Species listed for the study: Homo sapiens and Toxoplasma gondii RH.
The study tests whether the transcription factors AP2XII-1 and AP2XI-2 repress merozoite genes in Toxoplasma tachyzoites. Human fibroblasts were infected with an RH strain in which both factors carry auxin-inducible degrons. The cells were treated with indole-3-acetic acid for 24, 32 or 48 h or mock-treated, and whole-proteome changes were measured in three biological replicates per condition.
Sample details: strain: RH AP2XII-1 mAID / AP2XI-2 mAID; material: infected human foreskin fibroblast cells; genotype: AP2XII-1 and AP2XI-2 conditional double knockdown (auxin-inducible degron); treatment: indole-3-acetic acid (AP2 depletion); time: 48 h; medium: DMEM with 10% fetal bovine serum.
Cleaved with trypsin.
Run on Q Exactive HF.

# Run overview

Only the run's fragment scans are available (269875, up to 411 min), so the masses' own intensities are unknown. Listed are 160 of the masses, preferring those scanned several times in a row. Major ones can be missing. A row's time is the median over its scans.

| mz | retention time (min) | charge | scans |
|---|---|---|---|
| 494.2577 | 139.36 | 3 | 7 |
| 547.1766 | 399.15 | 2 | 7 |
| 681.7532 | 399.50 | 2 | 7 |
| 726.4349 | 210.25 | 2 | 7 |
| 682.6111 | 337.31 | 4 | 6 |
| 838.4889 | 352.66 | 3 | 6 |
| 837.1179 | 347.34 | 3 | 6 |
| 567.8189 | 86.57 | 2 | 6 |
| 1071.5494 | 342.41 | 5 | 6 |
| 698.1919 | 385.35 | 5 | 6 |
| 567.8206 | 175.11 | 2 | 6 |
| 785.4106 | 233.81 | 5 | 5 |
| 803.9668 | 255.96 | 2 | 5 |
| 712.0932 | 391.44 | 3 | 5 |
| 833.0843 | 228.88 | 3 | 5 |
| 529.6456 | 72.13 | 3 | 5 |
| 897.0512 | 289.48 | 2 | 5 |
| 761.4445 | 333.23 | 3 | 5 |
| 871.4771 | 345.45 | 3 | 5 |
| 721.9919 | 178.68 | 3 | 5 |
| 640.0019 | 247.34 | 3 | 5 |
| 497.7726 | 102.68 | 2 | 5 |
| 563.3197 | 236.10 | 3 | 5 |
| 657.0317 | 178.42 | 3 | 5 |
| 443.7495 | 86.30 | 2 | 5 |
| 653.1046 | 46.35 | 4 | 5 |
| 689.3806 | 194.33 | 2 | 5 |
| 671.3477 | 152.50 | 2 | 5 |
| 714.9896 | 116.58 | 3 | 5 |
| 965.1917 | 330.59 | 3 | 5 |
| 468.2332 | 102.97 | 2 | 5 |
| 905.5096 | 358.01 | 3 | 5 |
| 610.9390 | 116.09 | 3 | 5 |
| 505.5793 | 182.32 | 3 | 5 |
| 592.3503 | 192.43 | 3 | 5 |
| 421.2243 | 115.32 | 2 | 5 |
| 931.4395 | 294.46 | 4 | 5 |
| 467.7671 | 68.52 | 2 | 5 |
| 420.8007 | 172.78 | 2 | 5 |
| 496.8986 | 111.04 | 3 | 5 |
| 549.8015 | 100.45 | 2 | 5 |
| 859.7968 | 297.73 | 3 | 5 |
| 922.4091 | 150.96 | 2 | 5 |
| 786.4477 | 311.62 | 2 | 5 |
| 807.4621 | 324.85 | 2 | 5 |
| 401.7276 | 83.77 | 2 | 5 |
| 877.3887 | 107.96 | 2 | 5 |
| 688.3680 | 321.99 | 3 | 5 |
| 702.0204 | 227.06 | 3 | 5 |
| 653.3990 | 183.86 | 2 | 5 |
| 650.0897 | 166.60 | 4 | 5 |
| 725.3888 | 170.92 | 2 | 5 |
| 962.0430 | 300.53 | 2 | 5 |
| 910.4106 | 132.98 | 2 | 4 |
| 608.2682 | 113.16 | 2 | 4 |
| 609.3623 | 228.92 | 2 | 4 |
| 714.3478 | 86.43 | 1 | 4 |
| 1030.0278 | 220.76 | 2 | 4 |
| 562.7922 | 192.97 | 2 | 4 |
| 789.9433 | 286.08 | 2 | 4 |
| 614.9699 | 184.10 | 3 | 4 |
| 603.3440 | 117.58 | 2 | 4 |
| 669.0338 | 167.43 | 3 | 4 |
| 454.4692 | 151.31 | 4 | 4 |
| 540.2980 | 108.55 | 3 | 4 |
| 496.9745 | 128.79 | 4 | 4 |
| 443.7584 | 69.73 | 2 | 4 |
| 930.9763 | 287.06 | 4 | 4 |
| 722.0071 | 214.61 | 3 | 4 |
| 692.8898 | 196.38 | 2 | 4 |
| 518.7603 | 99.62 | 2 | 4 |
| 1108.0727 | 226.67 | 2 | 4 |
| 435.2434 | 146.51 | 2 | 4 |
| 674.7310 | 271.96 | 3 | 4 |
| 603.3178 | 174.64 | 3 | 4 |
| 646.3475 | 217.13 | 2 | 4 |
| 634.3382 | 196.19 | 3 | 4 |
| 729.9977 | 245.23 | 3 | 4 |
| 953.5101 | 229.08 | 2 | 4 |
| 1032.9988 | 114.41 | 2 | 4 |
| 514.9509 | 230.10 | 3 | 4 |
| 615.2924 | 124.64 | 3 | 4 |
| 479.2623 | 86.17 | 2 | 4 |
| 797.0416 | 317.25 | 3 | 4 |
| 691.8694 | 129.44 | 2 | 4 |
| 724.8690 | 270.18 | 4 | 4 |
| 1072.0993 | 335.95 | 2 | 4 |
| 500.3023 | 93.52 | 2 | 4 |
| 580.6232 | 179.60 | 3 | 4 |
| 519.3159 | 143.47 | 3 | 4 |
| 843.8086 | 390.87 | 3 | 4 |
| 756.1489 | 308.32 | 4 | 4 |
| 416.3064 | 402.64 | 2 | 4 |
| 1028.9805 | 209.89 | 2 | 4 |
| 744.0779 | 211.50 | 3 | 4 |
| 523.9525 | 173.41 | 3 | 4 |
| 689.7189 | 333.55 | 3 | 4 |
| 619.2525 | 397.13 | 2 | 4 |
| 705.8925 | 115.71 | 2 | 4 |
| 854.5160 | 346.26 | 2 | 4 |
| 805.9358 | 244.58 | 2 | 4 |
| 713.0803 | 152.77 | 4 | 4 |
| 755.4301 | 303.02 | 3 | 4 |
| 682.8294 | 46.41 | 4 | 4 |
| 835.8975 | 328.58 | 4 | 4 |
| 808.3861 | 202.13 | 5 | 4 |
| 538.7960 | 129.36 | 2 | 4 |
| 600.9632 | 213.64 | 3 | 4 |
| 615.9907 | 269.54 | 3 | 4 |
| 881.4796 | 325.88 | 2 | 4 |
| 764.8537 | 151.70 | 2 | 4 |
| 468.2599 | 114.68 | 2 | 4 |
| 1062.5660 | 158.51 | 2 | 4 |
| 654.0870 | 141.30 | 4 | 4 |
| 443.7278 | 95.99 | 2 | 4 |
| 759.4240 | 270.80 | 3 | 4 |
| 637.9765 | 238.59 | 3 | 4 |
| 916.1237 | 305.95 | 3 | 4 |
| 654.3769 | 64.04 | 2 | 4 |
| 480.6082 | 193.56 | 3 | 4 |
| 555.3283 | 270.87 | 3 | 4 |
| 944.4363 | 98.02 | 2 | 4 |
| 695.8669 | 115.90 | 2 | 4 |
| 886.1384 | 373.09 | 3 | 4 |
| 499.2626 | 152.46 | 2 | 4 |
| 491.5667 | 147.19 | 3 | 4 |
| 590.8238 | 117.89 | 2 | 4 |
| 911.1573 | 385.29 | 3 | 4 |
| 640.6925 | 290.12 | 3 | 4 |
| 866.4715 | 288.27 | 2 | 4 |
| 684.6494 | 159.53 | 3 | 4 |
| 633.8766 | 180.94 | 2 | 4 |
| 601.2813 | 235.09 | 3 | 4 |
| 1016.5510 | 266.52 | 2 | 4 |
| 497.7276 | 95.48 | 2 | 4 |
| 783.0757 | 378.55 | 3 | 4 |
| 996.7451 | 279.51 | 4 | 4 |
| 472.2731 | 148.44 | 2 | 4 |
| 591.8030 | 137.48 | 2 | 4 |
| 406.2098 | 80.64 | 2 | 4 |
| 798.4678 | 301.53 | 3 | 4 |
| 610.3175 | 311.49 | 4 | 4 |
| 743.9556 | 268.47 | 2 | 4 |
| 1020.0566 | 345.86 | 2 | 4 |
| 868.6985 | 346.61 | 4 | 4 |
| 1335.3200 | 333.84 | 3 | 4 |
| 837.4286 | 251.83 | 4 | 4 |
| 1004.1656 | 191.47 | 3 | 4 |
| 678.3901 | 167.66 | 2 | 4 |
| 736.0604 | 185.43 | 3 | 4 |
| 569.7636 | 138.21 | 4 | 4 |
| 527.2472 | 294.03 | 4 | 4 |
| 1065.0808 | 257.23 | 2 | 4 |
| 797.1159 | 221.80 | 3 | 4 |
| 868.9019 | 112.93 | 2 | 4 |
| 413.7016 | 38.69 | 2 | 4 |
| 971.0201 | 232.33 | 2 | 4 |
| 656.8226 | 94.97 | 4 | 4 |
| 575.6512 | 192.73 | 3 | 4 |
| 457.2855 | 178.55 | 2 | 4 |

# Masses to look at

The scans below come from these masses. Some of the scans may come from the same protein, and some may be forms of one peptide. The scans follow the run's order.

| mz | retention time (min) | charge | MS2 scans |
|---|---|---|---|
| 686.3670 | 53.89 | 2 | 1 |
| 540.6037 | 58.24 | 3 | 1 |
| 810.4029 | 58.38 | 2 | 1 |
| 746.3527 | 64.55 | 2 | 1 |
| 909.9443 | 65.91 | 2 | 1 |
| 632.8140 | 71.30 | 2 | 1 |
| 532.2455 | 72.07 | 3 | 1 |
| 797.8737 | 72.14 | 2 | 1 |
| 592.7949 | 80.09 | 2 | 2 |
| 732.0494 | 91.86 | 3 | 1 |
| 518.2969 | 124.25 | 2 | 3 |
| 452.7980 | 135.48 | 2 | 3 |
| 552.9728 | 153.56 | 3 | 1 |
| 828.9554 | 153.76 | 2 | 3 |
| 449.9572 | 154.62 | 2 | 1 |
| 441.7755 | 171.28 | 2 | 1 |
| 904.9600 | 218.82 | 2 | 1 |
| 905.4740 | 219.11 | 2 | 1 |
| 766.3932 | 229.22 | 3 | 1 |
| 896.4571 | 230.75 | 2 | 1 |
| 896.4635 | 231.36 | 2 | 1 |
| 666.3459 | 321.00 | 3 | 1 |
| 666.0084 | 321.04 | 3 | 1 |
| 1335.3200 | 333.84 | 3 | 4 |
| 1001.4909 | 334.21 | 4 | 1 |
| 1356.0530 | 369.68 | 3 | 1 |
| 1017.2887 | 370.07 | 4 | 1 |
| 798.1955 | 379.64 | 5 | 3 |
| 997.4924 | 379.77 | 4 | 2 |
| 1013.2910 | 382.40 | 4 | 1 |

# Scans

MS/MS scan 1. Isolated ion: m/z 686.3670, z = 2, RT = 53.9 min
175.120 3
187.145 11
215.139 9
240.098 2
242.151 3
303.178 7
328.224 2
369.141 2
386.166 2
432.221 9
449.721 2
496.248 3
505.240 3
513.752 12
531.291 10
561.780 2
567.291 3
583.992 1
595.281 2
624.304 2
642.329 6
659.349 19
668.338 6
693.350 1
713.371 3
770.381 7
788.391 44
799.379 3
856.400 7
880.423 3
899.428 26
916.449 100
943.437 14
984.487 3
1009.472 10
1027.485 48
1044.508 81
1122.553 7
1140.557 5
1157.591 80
Proposed sequence: TLLQQEQVEQR - confident
Fragment matches:
y1 175.120
a2 187.145
b2 215.139
int(LQ) 242.151
y2 303.178
b3 328.224
int(QQE) 386.166
y3 432.221
y7-H2O++ 449.721
y8-H2O++ 513.752
y4 531.291
y5 659.349
y6-H2O 770.381
y6 788.391
y7-NH3 899.428
y7 916.449
y8-NH3 1027.485
y8 1044.508
y9-NH3 1140.557
y9 1157.591

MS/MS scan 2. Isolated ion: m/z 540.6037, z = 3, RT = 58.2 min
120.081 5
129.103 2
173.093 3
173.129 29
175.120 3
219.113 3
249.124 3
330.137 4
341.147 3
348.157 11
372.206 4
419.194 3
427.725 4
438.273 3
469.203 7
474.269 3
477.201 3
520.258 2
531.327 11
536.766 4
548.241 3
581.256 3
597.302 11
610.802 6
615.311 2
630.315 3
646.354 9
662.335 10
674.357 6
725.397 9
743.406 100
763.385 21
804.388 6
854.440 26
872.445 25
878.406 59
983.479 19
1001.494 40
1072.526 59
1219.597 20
Proposed sequence: SLAEFAEEPDQQKK - confident
Fragment matches:
imm F 120.081
y1-H2O 129.103
a2 173.129
int(FA) 219.113
int(PDQ) 341.147
int(AEF) 348.157
y6++ 372.206
int(AEFA) 419.194
y7-H2O++ 427.725
int(PDQQ) 469.203
int(EFAE) 477.201
y4 531.327
y9++ 536.766
int(PDQQK) 597.302
y5 646.354
y6-H2O 725.397
y6 743.406
y7-H2O 854.440
y7 872.445
y8-H2O 983.479
y8 1001.494
y9 1072.526
y10 1219.597

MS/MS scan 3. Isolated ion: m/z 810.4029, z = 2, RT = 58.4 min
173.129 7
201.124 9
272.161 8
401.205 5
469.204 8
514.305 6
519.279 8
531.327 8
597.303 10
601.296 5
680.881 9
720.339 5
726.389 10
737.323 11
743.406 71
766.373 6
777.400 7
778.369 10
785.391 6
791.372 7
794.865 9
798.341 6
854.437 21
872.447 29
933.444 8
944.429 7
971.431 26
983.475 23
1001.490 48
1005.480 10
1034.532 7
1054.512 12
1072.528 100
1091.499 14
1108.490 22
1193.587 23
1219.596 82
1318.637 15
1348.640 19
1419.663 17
Same neutral mass as scan 2, in a different charge state and at about the same time. Shared peaks include that scan's y4, y6, y7, y8, y9 and y10.
Proposed sequence: SLAEFAEEPDQQKK - confident
Fragment matches:
a2 173.129
b2 201.124
b3 272.161
b4 401.205
int(PDQQ) 469.204
y4 531.327
int(PDQQK) 597.303
b6-H2O 601.296
y6 743.406
y7-H2O 854.437
y7 872.447
y8-H2O 983.475
y8 1001.490
y9-H2O 1054.512
y9 1072.528
y10 1219.596
y11 1348.640

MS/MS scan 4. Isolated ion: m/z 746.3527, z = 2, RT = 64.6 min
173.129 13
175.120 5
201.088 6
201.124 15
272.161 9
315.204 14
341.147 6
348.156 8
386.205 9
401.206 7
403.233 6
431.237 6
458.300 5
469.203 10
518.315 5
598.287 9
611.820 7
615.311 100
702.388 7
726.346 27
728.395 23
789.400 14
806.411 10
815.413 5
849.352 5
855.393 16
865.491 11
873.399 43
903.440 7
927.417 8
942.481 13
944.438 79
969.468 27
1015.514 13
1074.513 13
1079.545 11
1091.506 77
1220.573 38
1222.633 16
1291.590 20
Compared with scan 2, this peptide measures about 128.10 Da lighter. Shifted by that mass: scan 2's y4 to 403.233 (y3 here), y6 to 615.311 (y5 here), y8 to 873.399 (y7 here), y9 to 944.438 (y8 here), y10 to 1091.506 (y9 here).
Proposed sequence: SLAEFAEEPDQQK - confident
Fragment matches:
a2 173.129
int(AE) 201.088
b2 201.124
b3 272.161
int(PDQ) 341.147
int(AEF) 348.156
y3-NH3 386.205
b4 401.206
y3 403.233
int(PDQQ) 469.203
y5-NH3 598.287
y5 615.311
y6-H2O 726.346
y7-H2O 855.393
y7 873.399
y8-NH3 927.417
y8 944.438
y9 1091.506
y11 1291.590

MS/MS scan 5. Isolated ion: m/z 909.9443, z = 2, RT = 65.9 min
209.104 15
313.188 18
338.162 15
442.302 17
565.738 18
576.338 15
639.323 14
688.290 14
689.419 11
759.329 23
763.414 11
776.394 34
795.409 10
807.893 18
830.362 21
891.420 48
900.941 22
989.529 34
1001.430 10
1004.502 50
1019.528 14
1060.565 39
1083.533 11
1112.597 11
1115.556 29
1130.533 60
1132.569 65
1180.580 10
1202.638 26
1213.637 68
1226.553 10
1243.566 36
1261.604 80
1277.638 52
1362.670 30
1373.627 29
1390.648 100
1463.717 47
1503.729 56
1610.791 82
Proposed sequence: HAFTC[Carbamidomethyl]AAAGNELGTSALK - confident
Fragment matches:
b2 209.104
b3-H2O 338.162
b11++ 565.738
y6 576.338
b6 688.290
y7 689.419
b7 759.329
b8 830.362
parent-H2O++ 900.941
y10 989.529
b10 1001.430
y11 1060.565
y13 1202.638
b12 1243.566
y14 1362.670
y15 1463.717
y16 1610.791
Probable second peptide in the scan: IAQLEEQLDNETKER/2 at m/z 908.46, with b3 313.188, y6 776.394, y7 891.420, y8 1004.502, y9 1132.569, y10 1261.604, y11 1390.648, y12 1503.729

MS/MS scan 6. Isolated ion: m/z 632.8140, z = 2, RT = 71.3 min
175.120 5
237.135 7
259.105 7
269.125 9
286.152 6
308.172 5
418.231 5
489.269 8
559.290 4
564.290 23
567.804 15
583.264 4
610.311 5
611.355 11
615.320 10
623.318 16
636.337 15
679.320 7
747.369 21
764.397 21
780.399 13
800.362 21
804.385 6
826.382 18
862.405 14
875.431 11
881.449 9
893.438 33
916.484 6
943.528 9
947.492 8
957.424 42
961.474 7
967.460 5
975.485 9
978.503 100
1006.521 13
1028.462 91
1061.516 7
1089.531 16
Proposed sequence: SGNLEQFAEAAK - confident
Fragment matches:
b3 259.105
y4 418.231
y5 489.269
y6 636.337
y7-NH3 747.369
y7 764.397
y8-H2O 875.431
y8 893.438
y9 1006.521

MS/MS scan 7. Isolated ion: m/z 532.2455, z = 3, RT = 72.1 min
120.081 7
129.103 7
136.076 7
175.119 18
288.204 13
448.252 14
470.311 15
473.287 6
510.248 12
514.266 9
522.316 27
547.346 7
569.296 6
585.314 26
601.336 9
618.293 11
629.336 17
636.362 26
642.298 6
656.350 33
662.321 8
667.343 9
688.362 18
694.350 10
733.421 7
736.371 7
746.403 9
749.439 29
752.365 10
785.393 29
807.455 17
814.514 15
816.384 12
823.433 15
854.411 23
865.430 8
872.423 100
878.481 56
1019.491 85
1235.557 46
Proposed sequence: IDMSEFSEAHSVSR - confident
Fragment matches:
imm F 120.081
y1 175.119
y4 448.252
y9++ 510.248
y5 585.314
y11++ 618.293
y6 656.350
y7 785.393
y8-H2O 854.411
y8 872.423
y9 1019.491
y11 1235.557

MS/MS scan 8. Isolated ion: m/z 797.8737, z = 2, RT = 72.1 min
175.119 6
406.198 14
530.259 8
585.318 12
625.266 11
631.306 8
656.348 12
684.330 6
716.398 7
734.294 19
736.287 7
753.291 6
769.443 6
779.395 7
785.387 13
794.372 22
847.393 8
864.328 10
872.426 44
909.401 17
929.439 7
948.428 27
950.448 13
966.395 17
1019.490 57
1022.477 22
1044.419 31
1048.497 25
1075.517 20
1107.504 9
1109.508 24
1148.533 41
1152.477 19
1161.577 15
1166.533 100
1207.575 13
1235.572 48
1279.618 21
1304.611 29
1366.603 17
Same neutral mass as scan 7, in a different charge state and at about the same time. Recurring here: scan 7's y1, y5, y6, y7, y8, y9 and y11.
Proposed sequence: IDMSEFSEAHSVSR - fairly confident
Fragment matches:
y1 175.119
y5 585.318
y6 656.348
y7 785.387
y8 872.426
y9 1019.490
y10 1148.533
y11 1235.572
y12 1366.603

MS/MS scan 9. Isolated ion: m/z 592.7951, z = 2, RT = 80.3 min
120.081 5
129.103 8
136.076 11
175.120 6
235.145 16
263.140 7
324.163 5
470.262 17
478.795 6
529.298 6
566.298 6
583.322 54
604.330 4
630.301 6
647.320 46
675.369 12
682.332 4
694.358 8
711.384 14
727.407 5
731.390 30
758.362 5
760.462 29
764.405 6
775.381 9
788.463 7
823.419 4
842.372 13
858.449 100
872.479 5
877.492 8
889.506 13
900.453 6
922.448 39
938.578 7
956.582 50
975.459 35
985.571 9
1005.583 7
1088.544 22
Proposed sequence: YVFQPM[Oxidation]LDR - confident
Fragment matches:
imm F 120.081
imm Y 136.076
y1 175.120
a2 235.145
b2 263.140
y5++ 324.163
y5-CH4SO 583.322
y5 647.320
y6-CH4SO 711.384
y6 775.381
y7-CH4SO 858.449
y7 922.448

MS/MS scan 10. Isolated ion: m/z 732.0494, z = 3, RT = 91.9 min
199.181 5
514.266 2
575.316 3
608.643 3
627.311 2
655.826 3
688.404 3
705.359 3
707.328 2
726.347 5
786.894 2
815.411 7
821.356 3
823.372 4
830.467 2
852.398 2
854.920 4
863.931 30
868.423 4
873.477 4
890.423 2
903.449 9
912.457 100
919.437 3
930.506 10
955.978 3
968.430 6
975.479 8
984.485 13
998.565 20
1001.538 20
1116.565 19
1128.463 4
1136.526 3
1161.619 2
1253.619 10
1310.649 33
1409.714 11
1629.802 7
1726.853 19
Proposed sequence: LIGSPPGYVGHDAGGQLTEAVR - confident
Fragment matches:
a2 199.181
int(PPGYV) 514.266
y5 575.316
y12++ 627.311
y13++ 655.826
y6 688.404
y14++ 705.359
y15++ 786.894
y16++ 815.411
y17-H2O++ 854.920
y17++ 863.931
y8 873.477
y18-H2O++ 903.449
y18++ 912.457
y9 930.506
y19++ 955.978
y20-H2O++ 975.479
y20++ 984.485
y10 1001.538
y11 1116.565
y12 1253.619
y13 1310.649
y14 1409.714
y16 1629.802
y17 1726.853

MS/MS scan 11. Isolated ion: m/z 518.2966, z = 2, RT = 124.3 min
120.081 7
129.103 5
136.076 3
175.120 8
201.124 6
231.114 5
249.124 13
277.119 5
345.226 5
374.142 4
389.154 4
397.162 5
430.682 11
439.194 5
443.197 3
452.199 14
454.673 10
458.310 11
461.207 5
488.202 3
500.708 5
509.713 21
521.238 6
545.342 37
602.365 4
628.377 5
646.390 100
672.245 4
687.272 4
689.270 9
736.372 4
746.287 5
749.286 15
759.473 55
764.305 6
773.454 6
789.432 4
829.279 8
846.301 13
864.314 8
Proposed sequence: EFITSLVAR - confident
Fragment matches:
imm F 120.081
y1 175.120
int(SL) 201.124
a2 249.124
b2 277.119
y3 345.226
y4 458.310
y5 545.342
y6-H2O 628.377
y6 646.390
y7 759.473

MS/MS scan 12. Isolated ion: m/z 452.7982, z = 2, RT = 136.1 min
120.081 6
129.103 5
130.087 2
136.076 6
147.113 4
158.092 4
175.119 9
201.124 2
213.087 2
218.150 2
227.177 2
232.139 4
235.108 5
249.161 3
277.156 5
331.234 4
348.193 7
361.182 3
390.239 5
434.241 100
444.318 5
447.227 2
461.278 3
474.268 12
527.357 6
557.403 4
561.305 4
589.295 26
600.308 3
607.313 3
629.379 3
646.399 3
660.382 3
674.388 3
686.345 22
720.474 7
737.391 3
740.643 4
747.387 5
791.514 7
Proposed sequence: LAYLLLAK - confident
Fragment matches:
y1-H2O 129.103
y1-NH3 130.087
imm Y 136.076
y1 147.113
y2-NH3 201.124
y2 218.150
y3 331.234
b3 348.193
y4 444.318
b4 461.278
y5 557.403
y6 720.474
y7 791.514

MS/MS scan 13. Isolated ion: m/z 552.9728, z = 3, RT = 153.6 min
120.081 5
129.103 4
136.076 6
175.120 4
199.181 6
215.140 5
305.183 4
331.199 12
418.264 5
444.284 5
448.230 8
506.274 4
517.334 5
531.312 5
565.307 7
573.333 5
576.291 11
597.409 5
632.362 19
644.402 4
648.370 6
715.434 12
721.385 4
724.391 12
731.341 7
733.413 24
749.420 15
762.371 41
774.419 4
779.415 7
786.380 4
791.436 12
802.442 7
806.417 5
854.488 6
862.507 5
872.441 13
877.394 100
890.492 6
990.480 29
Proposed sequence: IAAQC[Carbamidomethyl]VDALAISLPSK - fairly confident
Fragment matches:
y1-H2O 129.103
y3 331.199
y4 444.284
y5 531.312
y6 644.402
y7 715.434

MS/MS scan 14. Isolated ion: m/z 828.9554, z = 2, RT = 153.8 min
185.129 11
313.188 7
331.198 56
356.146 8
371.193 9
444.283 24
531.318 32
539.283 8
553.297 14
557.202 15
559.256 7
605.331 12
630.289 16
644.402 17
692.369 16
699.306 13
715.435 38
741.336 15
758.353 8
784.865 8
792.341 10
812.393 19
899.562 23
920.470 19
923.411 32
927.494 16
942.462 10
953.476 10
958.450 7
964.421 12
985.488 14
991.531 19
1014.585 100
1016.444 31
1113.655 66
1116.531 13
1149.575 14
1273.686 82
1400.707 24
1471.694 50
The same neutral mass as scan 13, at another charge and at about the same time. Recurring here: that scan's y3, y4, y5, y6 and y7.
Proposed sequence: IAAQC[Carbamidomethyl]VDALAISLPSK - confident
Fragment matches:
b2 185.129
y3-H2O 313.188
y3 331.198
int(DALA) 371.193
y4 444.283
y5 531.318
y6 644.402
y13-H2O++ 692.369
y7 715.435
b7 758.353
y9 899.562
y10 1014.585
y11 1113.655
y12 1273.686

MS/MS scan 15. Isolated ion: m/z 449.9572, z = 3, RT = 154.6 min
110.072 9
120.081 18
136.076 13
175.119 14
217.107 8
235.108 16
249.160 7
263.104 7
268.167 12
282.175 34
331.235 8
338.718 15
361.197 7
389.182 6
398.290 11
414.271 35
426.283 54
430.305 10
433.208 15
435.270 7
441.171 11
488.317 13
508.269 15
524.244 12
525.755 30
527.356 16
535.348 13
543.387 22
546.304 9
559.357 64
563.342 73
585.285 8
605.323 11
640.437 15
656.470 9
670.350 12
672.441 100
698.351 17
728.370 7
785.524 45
Proposed sequence: RAVVHLLASILR - confident
Fragment matches:
imm H 110.072
y1 175.119
b5++ 282.175
b6++ 338.718
a4 398.290
b4 426.283
int(HLLA) 435.270
y4 488.317
a5 535.348
y5 559.357
b5 563.342
y6 672.441
y7 785.524
Probable second peptide in the scan: ELILVALK/2 at m/z 449.80, with y3 331.235, y4 430.305, y5 543.387, y6 656.470

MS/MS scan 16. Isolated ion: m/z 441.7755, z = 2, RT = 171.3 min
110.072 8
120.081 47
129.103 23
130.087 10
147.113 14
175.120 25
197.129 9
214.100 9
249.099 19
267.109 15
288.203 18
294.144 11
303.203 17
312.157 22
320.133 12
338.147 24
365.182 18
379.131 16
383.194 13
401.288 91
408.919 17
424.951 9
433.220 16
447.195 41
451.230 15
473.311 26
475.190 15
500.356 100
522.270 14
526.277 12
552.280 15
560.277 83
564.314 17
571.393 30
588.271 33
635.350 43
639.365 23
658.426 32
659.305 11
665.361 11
Proposed sequence: [Gln->pyro-Glu]-QLSAVLLR - confident
Fragment matches:
y1 175.120
a2 197.129
y2 288.203
b3-H2O 294.144
b3 312.157
b4-H2O 365.182
b4 383.194
y3 401.288
y4 500.356
y5 571.393
y6 658.426

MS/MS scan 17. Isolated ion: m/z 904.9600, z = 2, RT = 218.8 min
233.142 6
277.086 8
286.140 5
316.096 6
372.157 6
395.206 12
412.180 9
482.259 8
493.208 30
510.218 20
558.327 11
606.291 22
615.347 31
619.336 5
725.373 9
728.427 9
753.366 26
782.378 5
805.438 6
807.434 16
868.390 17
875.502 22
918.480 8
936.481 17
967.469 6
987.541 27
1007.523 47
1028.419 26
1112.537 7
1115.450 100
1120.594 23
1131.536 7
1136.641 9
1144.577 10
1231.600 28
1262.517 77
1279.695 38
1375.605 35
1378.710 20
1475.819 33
Proposed sequence: EGM[Oxidation]PVGSFLFLGPTGVGK - fairly confident
Fragment matches:
b3-H2O 316.096
y6 558.327
y7 615.347
y8 728.427
y9 875.502
y13 1279.695
y15 1475.819

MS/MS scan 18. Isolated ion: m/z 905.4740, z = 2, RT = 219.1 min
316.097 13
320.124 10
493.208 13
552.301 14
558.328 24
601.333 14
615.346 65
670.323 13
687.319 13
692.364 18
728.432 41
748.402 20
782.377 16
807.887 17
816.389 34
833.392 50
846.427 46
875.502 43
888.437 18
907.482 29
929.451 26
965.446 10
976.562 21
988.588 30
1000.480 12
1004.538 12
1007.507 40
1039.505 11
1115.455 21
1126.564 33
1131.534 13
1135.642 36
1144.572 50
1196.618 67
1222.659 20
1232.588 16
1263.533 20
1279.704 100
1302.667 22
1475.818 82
Proposed sequence: EGM[Oxidation]PVGSFLFLGPTGVGK picked at isotope +1 - confident
Fragment matches:
b3-H2O 316.097
y6 558.328
int(PVGSFL) 601.333
y7 615.346
y8 728.432
y9 875.502
y10 988.588
y11 1135.642
y12 1222.659
y13 1279.704
y15 1475.818

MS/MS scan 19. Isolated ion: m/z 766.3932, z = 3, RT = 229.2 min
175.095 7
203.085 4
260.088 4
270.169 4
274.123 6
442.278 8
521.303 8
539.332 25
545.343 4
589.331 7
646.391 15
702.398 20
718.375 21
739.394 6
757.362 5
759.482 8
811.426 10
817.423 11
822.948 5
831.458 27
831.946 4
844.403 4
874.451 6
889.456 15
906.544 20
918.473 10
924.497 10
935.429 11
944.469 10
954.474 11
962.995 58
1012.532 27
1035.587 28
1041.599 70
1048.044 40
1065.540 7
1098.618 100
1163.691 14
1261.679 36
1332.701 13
Against scan 11, this peptide measures about 1261.58 Da heavier. The peaks in common include that scan's y5, y6 and y7.
Proposed sequence: AMAVFDENQQKEFITSLVAR - confident
Fragment matches:
b2 203.085
b3 274.123
y5 545.343
y6 646.391
y7 759.482
y14-H2O++ 822.948
y14++ 831.946
y15++ 889.456
y8 906.544
y16-NH3++ 954.474
y16++ 962.995
y17++ 1012.532
y9 1035.587
y18++ 1048.044
y10 1163.691
Probable second peptide in the scan: EAAYGPLLEALETR/2 at m/z 766.90, with y5 589.331, y6 718.375, y7 831.458, y9 1041.599, y10 1098.618, y11 1261.679

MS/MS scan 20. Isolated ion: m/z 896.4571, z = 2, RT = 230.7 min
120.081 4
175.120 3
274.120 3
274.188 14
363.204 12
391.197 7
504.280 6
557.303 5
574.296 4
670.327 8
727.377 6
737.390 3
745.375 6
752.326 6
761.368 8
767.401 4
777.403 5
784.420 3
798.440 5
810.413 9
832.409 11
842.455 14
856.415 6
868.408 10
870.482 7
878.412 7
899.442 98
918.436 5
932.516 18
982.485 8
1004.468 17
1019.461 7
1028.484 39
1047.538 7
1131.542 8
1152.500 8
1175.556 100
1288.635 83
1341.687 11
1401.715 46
Proposed sequence: FSGVIIFEPMNPADVR - confident
Fragment matches:
imm F 120.081
y1 175.120
b3-H2O 274.120
y2 274.188
a4 363.204
b4 391.197
b5 504.280
y5 557.303
y8 899.442
y9 1028.484
y10 1175.556
y11 1288.635
y12 1401.715

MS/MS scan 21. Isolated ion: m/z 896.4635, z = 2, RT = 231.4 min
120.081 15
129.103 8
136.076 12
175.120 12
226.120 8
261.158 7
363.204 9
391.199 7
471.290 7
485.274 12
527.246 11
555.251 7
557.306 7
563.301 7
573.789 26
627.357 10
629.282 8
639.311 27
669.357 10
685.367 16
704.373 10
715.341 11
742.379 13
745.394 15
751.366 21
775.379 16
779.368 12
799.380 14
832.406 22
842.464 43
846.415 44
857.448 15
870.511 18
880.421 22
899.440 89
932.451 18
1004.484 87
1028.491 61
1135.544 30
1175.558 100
The same precursor as scan 20. Shared peaks include that scan's b4, y1, y5, y8, y9 and y10.
Proposed sequence: FSGVIIFEPMNPADVR - fairly confident
Fragment matches:
imm F 120.081
y1 175.120
a4 363.204
b4 391.199
y5 557.306
y13-NH3++ 742.379
y8 899.440
y9 1028.491
y10 1175.558

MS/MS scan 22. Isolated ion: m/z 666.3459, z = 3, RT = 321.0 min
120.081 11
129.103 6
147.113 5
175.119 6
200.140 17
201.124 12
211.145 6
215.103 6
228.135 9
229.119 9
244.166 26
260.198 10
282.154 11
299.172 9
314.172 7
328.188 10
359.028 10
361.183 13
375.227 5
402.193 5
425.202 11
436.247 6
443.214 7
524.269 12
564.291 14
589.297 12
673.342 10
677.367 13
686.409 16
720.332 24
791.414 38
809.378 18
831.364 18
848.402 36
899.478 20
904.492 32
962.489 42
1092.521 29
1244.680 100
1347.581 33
Proposed sequence: GHQQILNIMLQMLDEGR picked at isotope +1 - confident
Fragment matches:
y1 175.119
y3 361.183
b5 564.291
y5 589.297
b6 677.367
y6 720.332
b7 791.414
y7-NH3 831.364
y7 848.402
b8 904.492
y9 1092.521

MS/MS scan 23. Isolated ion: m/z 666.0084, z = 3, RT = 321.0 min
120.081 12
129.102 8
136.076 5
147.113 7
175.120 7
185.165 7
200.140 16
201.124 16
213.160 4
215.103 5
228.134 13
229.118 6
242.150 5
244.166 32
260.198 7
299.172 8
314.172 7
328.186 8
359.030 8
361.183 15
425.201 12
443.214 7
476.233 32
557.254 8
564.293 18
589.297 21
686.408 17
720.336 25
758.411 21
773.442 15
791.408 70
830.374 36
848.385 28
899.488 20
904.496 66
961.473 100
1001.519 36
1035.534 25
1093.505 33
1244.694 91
Proposed sequence: GHQQILNIMLQMLDEGR - confident
Fragment matches:
y1 175.120
int(LN-CO) 200.140
int(LD-CO) 201.124
int(LN) 228.134
int(LD) 229.118
int(QI) 242.150
y3 361.183
b5 564.293
y5 589.297
y6 720.336
b7 791.408
y7-H2O 830.374
y7 848.385
b8 904.496
y8 961.473
b9 1035.534

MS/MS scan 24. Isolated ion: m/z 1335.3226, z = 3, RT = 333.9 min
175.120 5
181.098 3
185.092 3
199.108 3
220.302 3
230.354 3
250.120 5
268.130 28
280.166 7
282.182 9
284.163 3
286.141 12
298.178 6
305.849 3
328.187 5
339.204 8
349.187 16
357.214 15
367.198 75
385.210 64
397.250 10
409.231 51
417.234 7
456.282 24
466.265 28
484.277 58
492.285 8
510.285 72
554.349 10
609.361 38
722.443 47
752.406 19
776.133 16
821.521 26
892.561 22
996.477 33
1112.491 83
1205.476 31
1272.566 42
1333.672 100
Proposed sequence: SPTVVPAILDVLVAM[Oxidation]GAEPDVQGGGPEDFEEDELTPHR picked at isotope +1 - fairly confident
Fragment matches:
y1 175.120
int(PT-H2O) 181.098
b2 185.092
int(PT) 199.108
b3-H2O 268.130
int(PTV-H2O) 280.166
int(PAI) 282.182
b3 286.141
int(PTV) 298.178
int(LDV) 328.187
a4 357.214
b4-H2O 367.198
b4 385.210
y3 409.231
a5 456.282
b5-H2O 466.265
b5 484.277
y4 510.285
int(PAILDV) 609.361
y6 752.406
y8 996.477
y20++ 1112.491

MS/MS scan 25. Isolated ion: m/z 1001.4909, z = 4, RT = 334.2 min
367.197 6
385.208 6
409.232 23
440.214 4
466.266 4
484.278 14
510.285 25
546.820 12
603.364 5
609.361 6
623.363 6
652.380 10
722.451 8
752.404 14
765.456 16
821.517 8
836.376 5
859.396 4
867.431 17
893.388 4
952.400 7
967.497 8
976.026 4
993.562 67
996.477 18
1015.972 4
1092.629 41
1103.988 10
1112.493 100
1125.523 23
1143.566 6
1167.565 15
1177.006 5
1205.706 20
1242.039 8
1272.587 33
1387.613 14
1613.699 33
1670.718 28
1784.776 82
Proposed sequence: SPTVVPAILDVLVAM[Oxidation]GAEPDVQGGGPEDFEEDELTPHR - confident
Fragment matches:
b4-H2O 367.197
b4 385.208
y3 409.232
int(PDVQ) 440.214
b5-H2O 466.266
b5 484.278
y4 510.285
int(PAILDV) 609.361
y5 623.363
y6 752.404
b8 765.456
y7 867.431
b10 993.562
y8 996.477
b11 1092.629
y20-NH3++ 1103.988
y20++ 1112.493
y9 1125.523
y21++ 1177.006
b12 1205.706
y10 1272.587
y11 1387.613
y13 1613.699
y14 1670.718
y16 1784.776

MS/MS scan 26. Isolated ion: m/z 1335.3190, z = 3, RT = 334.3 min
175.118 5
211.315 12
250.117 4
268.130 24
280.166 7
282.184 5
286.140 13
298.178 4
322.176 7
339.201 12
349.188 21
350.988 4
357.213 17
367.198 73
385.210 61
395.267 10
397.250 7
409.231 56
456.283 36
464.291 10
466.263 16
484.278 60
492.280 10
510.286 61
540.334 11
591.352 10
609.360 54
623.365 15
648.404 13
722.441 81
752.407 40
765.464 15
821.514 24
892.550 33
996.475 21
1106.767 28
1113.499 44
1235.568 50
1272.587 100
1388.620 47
Proposed sequence: SPTVVPAILDVLVAM[Oxidation]GAEPDVQGGGPEDFEEDELTPHR picked at isotope +1 - fairly confident
Fragment matches:
y1 175.118
b3-H2O 268.130
int(PTV-H2O) 280.166
int(PAI) 282.184
b3 286.140
int(PTV) 298.178
a4 357.213
b4-H2O 367.198
b4 385.210
int(PAIL) 395.267
y3 409.231
a5 456.283
b5-H2O 466.263
b5 484.278
y4 510.286
int(PAILDV) 609.360
y5 623.365
y6 752.407
y8 996.475
y10 1272.587

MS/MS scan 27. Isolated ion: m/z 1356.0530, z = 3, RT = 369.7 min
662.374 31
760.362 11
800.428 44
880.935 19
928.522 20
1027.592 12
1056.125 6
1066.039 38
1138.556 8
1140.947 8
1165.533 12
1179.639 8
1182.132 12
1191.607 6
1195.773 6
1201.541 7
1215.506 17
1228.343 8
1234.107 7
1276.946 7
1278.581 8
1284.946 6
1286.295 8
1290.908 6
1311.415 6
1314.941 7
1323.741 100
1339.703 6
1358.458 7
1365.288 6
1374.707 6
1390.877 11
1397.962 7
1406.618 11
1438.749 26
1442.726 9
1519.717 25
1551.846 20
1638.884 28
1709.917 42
Proposed sequence: [Acetyl]-SAAGTPHPAM[Oxidation]ADLQLQLEQLLLASLDPAQVKPASEQLR - fairly confident
Fragment matches:
y12++ 662.374
b15++ 760.362
y7 800.428
b17++ 880.935
y8 928.522
y9 1027.592
b20++ 1066.039
b13 1278.581
y12 1323.741
b15 1519.717
y14 1551.846
y15 1638.884
y16 1709.917

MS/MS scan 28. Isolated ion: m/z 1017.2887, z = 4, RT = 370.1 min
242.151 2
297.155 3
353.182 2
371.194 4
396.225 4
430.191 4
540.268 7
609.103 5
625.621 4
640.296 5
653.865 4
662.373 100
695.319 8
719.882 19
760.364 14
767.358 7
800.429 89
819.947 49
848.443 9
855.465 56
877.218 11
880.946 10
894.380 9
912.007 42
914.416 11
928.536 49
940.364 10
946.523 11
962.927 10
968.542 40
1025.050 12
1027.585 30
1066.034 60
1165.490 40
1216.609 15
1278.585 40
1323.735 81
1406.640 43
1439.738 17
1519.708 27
Same neutral mass as scan 27, in a different charge state and at about the same time. The peaks in common include that scan's b15++, b17++, b20++, y7, y8, y9, y12 and y12++.
Proposed sequence: [Acetyl]-SAAGTPHPAM[Oxidation]ADLQLQLEQLLLASLDPAQVKPASEQLR - fairly confident
Fragment matches:
int(LQ) 242.151
int(PAQ) 297.155
int(QLE-H2O) 353.182
int(QLE) 371.194
int(PAQV) 396.225
b5 430.191
y12-NH3++ 653.865
y12++ 662.373
b14-NH3++ 695.319
y13++ 719.882
b15++ 760.364
y7 800.429
y15++ 819.947
y16++ 855.465
b17++ 880.946
y17++ 912.007
y8 928.536
y18++ 968.542
y9 1027.585
b20++ 1066.034
b12 1165.490
b13 1278.585
y12 1323.735
b14 1406.640
b15 1519.708

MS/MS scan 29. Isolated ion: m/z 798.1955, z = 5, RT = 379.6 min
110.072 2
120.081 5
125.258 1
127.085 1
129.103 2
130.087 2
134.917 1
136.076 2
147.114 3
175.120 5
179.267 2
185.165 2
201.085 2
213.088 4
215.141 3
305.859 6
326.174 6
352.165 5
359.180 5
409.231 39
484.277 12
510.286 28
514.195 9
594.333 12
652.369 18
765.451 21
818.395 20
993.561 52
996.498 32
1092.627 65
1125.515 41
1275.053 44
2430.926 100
Against scan 25, this peptide measures about 15.99 Da lighter. Recurring here: that scan's b5, b8, b10, b11, y3, y4 and y9.
Proposed sequence: SPTVVPAILDVLVAMGAEPDVQGGGPEDFEEDELTPHR - tentative
Fragment matches:
imm H 110.072
imm F 120.081
y1 175.120
int(AE) 201.085
int(PD) 213.088
int(LT) 215.141
y3 409.231
b5 484.277
y4 510.286
b7 652.369
b8 765.451
b10 993.561
b11 1092.627
y9 1125.515

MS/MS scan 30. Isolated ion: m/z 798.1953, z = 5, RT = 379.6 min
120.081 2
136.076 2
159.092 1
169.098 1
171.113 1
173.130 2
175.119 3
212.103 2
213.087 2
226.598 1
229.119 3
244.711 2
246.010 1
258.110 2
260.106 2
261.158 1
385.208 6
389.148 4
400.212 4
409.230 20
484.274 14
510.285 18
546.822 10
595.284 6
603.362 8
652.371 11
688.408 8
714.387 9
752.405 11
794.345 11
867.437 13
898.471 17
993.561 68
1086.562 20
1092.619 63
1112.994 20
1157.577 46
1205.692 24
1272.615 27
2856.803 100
Relative to scan 25, this peptide measures about 15.99 Da lighter. The peaks in common include scan 25's b5, b10, b11, b12, y3, y4, y6 and y7.
Proposed sequence: SPTVVPAILDVLVAMGAEPDVQGGGPEDFEEDELTPHR - fairly confident
Fragment matches:
imm F 120.081
int(PA) 169.098
int(VA) 171.113
y1 175.119
int(GGP) 212.103
int(PD) 213.087
int(LD) 229.119
int(GAE) 258.110
int(AMG) 260.106
b4 385.208
int(MGAE) 389.148
y3 409.230
b5 484.274
y4 510.285
b7 652.371
y6 752.405
y7 867.437
b10 993.561
b11 1092.619
b12 1205.692

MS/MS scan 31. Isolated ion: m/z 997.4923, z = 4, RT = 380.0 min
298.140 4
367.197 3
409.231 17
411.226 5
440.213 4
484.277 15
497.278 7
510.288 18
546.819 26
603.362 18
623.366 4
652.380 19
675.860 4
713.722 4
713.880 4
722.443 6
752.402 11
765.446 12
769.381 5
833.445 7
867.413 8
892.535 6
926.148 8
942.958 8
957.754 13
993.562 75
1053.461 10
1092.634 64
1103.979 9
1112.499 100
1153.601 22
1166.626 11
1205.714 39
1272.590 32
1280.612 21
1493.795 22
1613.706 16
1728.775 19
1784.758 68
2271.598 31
The same neutral mass as scan 30, at another charge and at about the same time. Recurring here: that scan's b5, b10, b11, b12, y3, y4 and y6.
Proposed sequence: SPTVVPAILDVLVAMGAEPDVQGGGPEDFEEDELTPHR - fairly confident
Fragment matches:
int(AEP) 298.140
b4-H2O 367.197
y3 409.231
int(PDVQ) 440.213
b5 484.277
y4 510.288
y5 623.366
y6 752.402
b8 765.446
b10 993.562
b11 1092.634
y20-NH3++ 1103.979
y20++ 1112.499
b12 1205.714
y10 1272.590
y13 1613.706
y16 1784.758

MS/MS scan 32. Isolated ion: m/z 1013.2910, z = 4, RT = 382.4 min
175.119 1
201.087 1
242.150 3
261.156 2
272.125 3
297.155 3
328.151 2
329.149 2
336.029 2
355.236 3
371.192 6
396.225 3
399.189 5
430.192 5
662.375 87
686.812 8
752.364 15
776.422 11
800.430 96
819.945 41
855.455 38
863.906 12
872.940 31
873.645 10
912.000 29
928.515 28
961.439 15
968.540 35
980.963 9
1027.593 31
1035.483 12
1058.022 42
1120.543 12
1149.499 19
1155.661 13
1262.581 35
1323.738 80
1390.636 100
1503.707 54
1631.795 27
Relative to scan 28, this peptide measures about 15.99 Da lighter. Shared peaks include scan 28's y8, y9, y12, y12++, y15++, y16++, y17++ and y18++. Moved by the same mass, divided by the ion's charge: that scan's b12 to 1149.499, b13 to 1262.581, b14 to 1390.636, b15 to 1503.707, b15++ to 752.364.
Proposed sequence: [Acetyl]-SAAGTPHPAMADLQLQLEQLLLASLDPAQVKPASEQLR - confident
Fragment matches:
y1 175.119
b2 201.087
int(LQ) 242.150
b3 272.125
int(PAQ) 297.155
b4 329.149
int(LQL) 355.236
int(QLE) 371.192
int(PAQV) 396.225
b5 430.192
y12++ 662.375
b14-H2O++ 686.812
b15++ 752.364
y14++ 776.422
y7 800.430
y15++ 819.945
y16++ 855.455
b17++ 872.940
y17++ 912.000
y8 928.515
y18++ 968.540
y9 1027.593
b20++ 1058.022
b12 1149.499
y10 1155.661
b13 1262.581
y12 1323.738
b14 1390.636
b15 1503.707
b16 1631.795

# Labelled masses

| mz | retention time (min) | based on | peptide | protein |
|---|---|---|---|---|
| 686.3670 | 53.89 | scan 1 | TLLQQEQVEQR | HEAT repeat-containing protein (B9PGR6) |
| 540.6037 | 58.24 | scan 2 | SLAEFAEEPDQQKK | HEAT repeat-containing protein (B9PGR6) |
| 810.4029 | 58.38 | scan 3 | SLAEFAEEPDQQKK | HEAT repeat-containing protein (B9PGR6) |
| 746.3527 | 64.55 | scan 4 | SLAEFAEEPDQQK | HEAT repeat-containing protein (B9PGR6) |
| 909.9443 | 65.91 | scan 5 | HAFTC[Carbamidomethyl]AAAGNELGTSALK | HEAT repeat-containing protein (B9PGR6) |
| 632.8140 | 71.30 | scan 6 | SGNLEQFAEAAK | ClpB protein, putative (A0A0F7UV30) |
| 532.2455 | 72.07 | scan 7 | IDMSEFSEAHSVSR | ClpB protein, putative (A0A0F7UV30) |
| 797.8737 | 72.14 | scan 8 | IDMSEFSEAHSVSR | ClpB protein, putative (A0A0F7UV30) |
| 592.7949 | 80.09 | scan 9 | YVFQPM[Oxidation]LDR | HEAT repeat-containing protein (B9PGR6) |
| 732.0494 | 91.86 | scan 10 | LIGSPPGYVGHDAGGQLTEAVR | ClpB protein, putative (A0A0F7UV30) |
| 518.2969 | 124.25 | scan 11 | EFITSLVAR | HEAT repeat-containing protein (B9PGR6) |
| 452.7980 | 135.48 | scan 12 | LAYLLLAK | HEAT repeat-containing protein (B9PGR6) |
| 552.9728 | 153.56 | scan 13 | IAAQC[Carbamidomethyl]VDALAISLPSK | HEAT repeat-containing protein (B9PGR6) |
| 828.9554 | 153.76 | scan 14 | IAAQC[Carbamidomethyl]VDALAISLPSK | HEAT repeat-containing protein (B9PGR6) |
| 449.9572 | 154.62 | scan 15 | RAVVHLLASILR | HEAT repeat-containing protein (B9PGR6) |
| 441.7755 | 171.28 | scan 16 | [Gln->pyro-Glu]-QLSAVLLR | HEAT repeat-containing protein (B9PGR6) |
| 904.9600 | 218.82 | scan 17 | EGM[Oxidation]PVGSFLFLGPTGVGK | ClpB protein, putative (A0A0F7UV30) |
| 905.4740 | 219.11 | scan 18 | EGM[Oxidation]PVGSFLFLGPTGVGK picked at isotope +1 | ClpB protein, putative (A0A0F7UV30) |
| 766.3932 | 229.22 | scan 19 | AMAVFDENQQKEFITSLVAR | HEAT repeat-containing protein (B9PGR6) |
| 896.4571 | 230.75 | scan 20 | FSGVIIFEPMNPADVR | ClpB protein, putative (A0A0F7UV30) |
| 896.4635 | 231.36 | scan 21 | FSGVIIFEPMNPADVR | ClpB protein, putative (A0A0F7UV30) |
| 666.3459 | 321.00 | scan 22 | GHQQILNIMLQMLDEGR picked at isotope +1 | ClpB protein, putative (A0A0F7UV30) |
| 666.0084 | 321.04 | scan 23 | GHQQILNIMLQMLDEGR | ClpB protein, putative (A0A0F7UV30) |
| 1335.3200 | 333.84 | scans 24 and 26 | SPTVVPAILDVLVAM[Oxidation]GAEPDVQGGGPEDFEEDELTPHR picked at isotope +1 | HEAT repeat-containing protein (B9PGR6) |
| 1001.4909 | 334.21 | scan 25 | SPTVVPAILDVLVAM[Oxidation]GAEPDVQGGGPEDFEEDELTPHR | HEAT repeat-containing protein (B9PGR6) |
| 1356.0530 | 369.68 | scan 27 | [Acetyl]-SAAGTPHPAM[Oxidation]ADLQLQLEQLLLASLDPAQVKPASEQLR | HEAT repeat-containing protein (B9PGR6) |
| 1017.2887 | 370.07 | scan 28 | [Acetyl]-SAAGTPHPAM[Oxidation]ADLQLQLEQLLLASLDPAQVKPASEQLR | HEAT repeat-containing protein (B9PGR6) |
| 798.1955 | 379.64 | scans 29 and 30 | SPTVVPAILDVLVAMGAEPDVQGGGPEDFEEDELTPHR | HEAT repeat-containing protein (B9PGR6) |
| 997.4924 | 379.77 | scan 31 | SPTVVPAILDVLVAMGAEPDVQGGGPEDFEEDELTPHR | HEAT repeat-containing protein (B9PGR6) |
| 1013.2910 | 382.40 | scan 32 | [Acetyl]-SAAGTPHPAMADLQLQLEQLLLASLDPAQVKPASEQLR | HEAT repeat-containing protein (B9PGR6) |

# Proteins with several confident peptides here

- Scans 1, 2, 3, 4, 5, 9, 11, 12, 13, 14, 15, 16, 19, 24, 25, 26, 27, 28, 30, 31 and 32: 13 peptides of HEAT repeat-containing protein (BN1205_024070, B9PGR6, Toxoplasma gondii). These scans cover residues 2-50, 52-59, 71-78, 84-103, 114-125, 192-209, 213-226 and 316-378 of its 1169 residues. Scan 29 may belong here too.
- Scans 6, 7, 8, 10, 17, 18, 20, 21, 22 and 23: 6 peptides of ClpB protein, putative (BN1205_089170, A0A0F7UV30, Toxoplasma gondii). These scans cover residues 611-628, 649-684, 699-715, 764-775 and 833-848 of its 970 residues.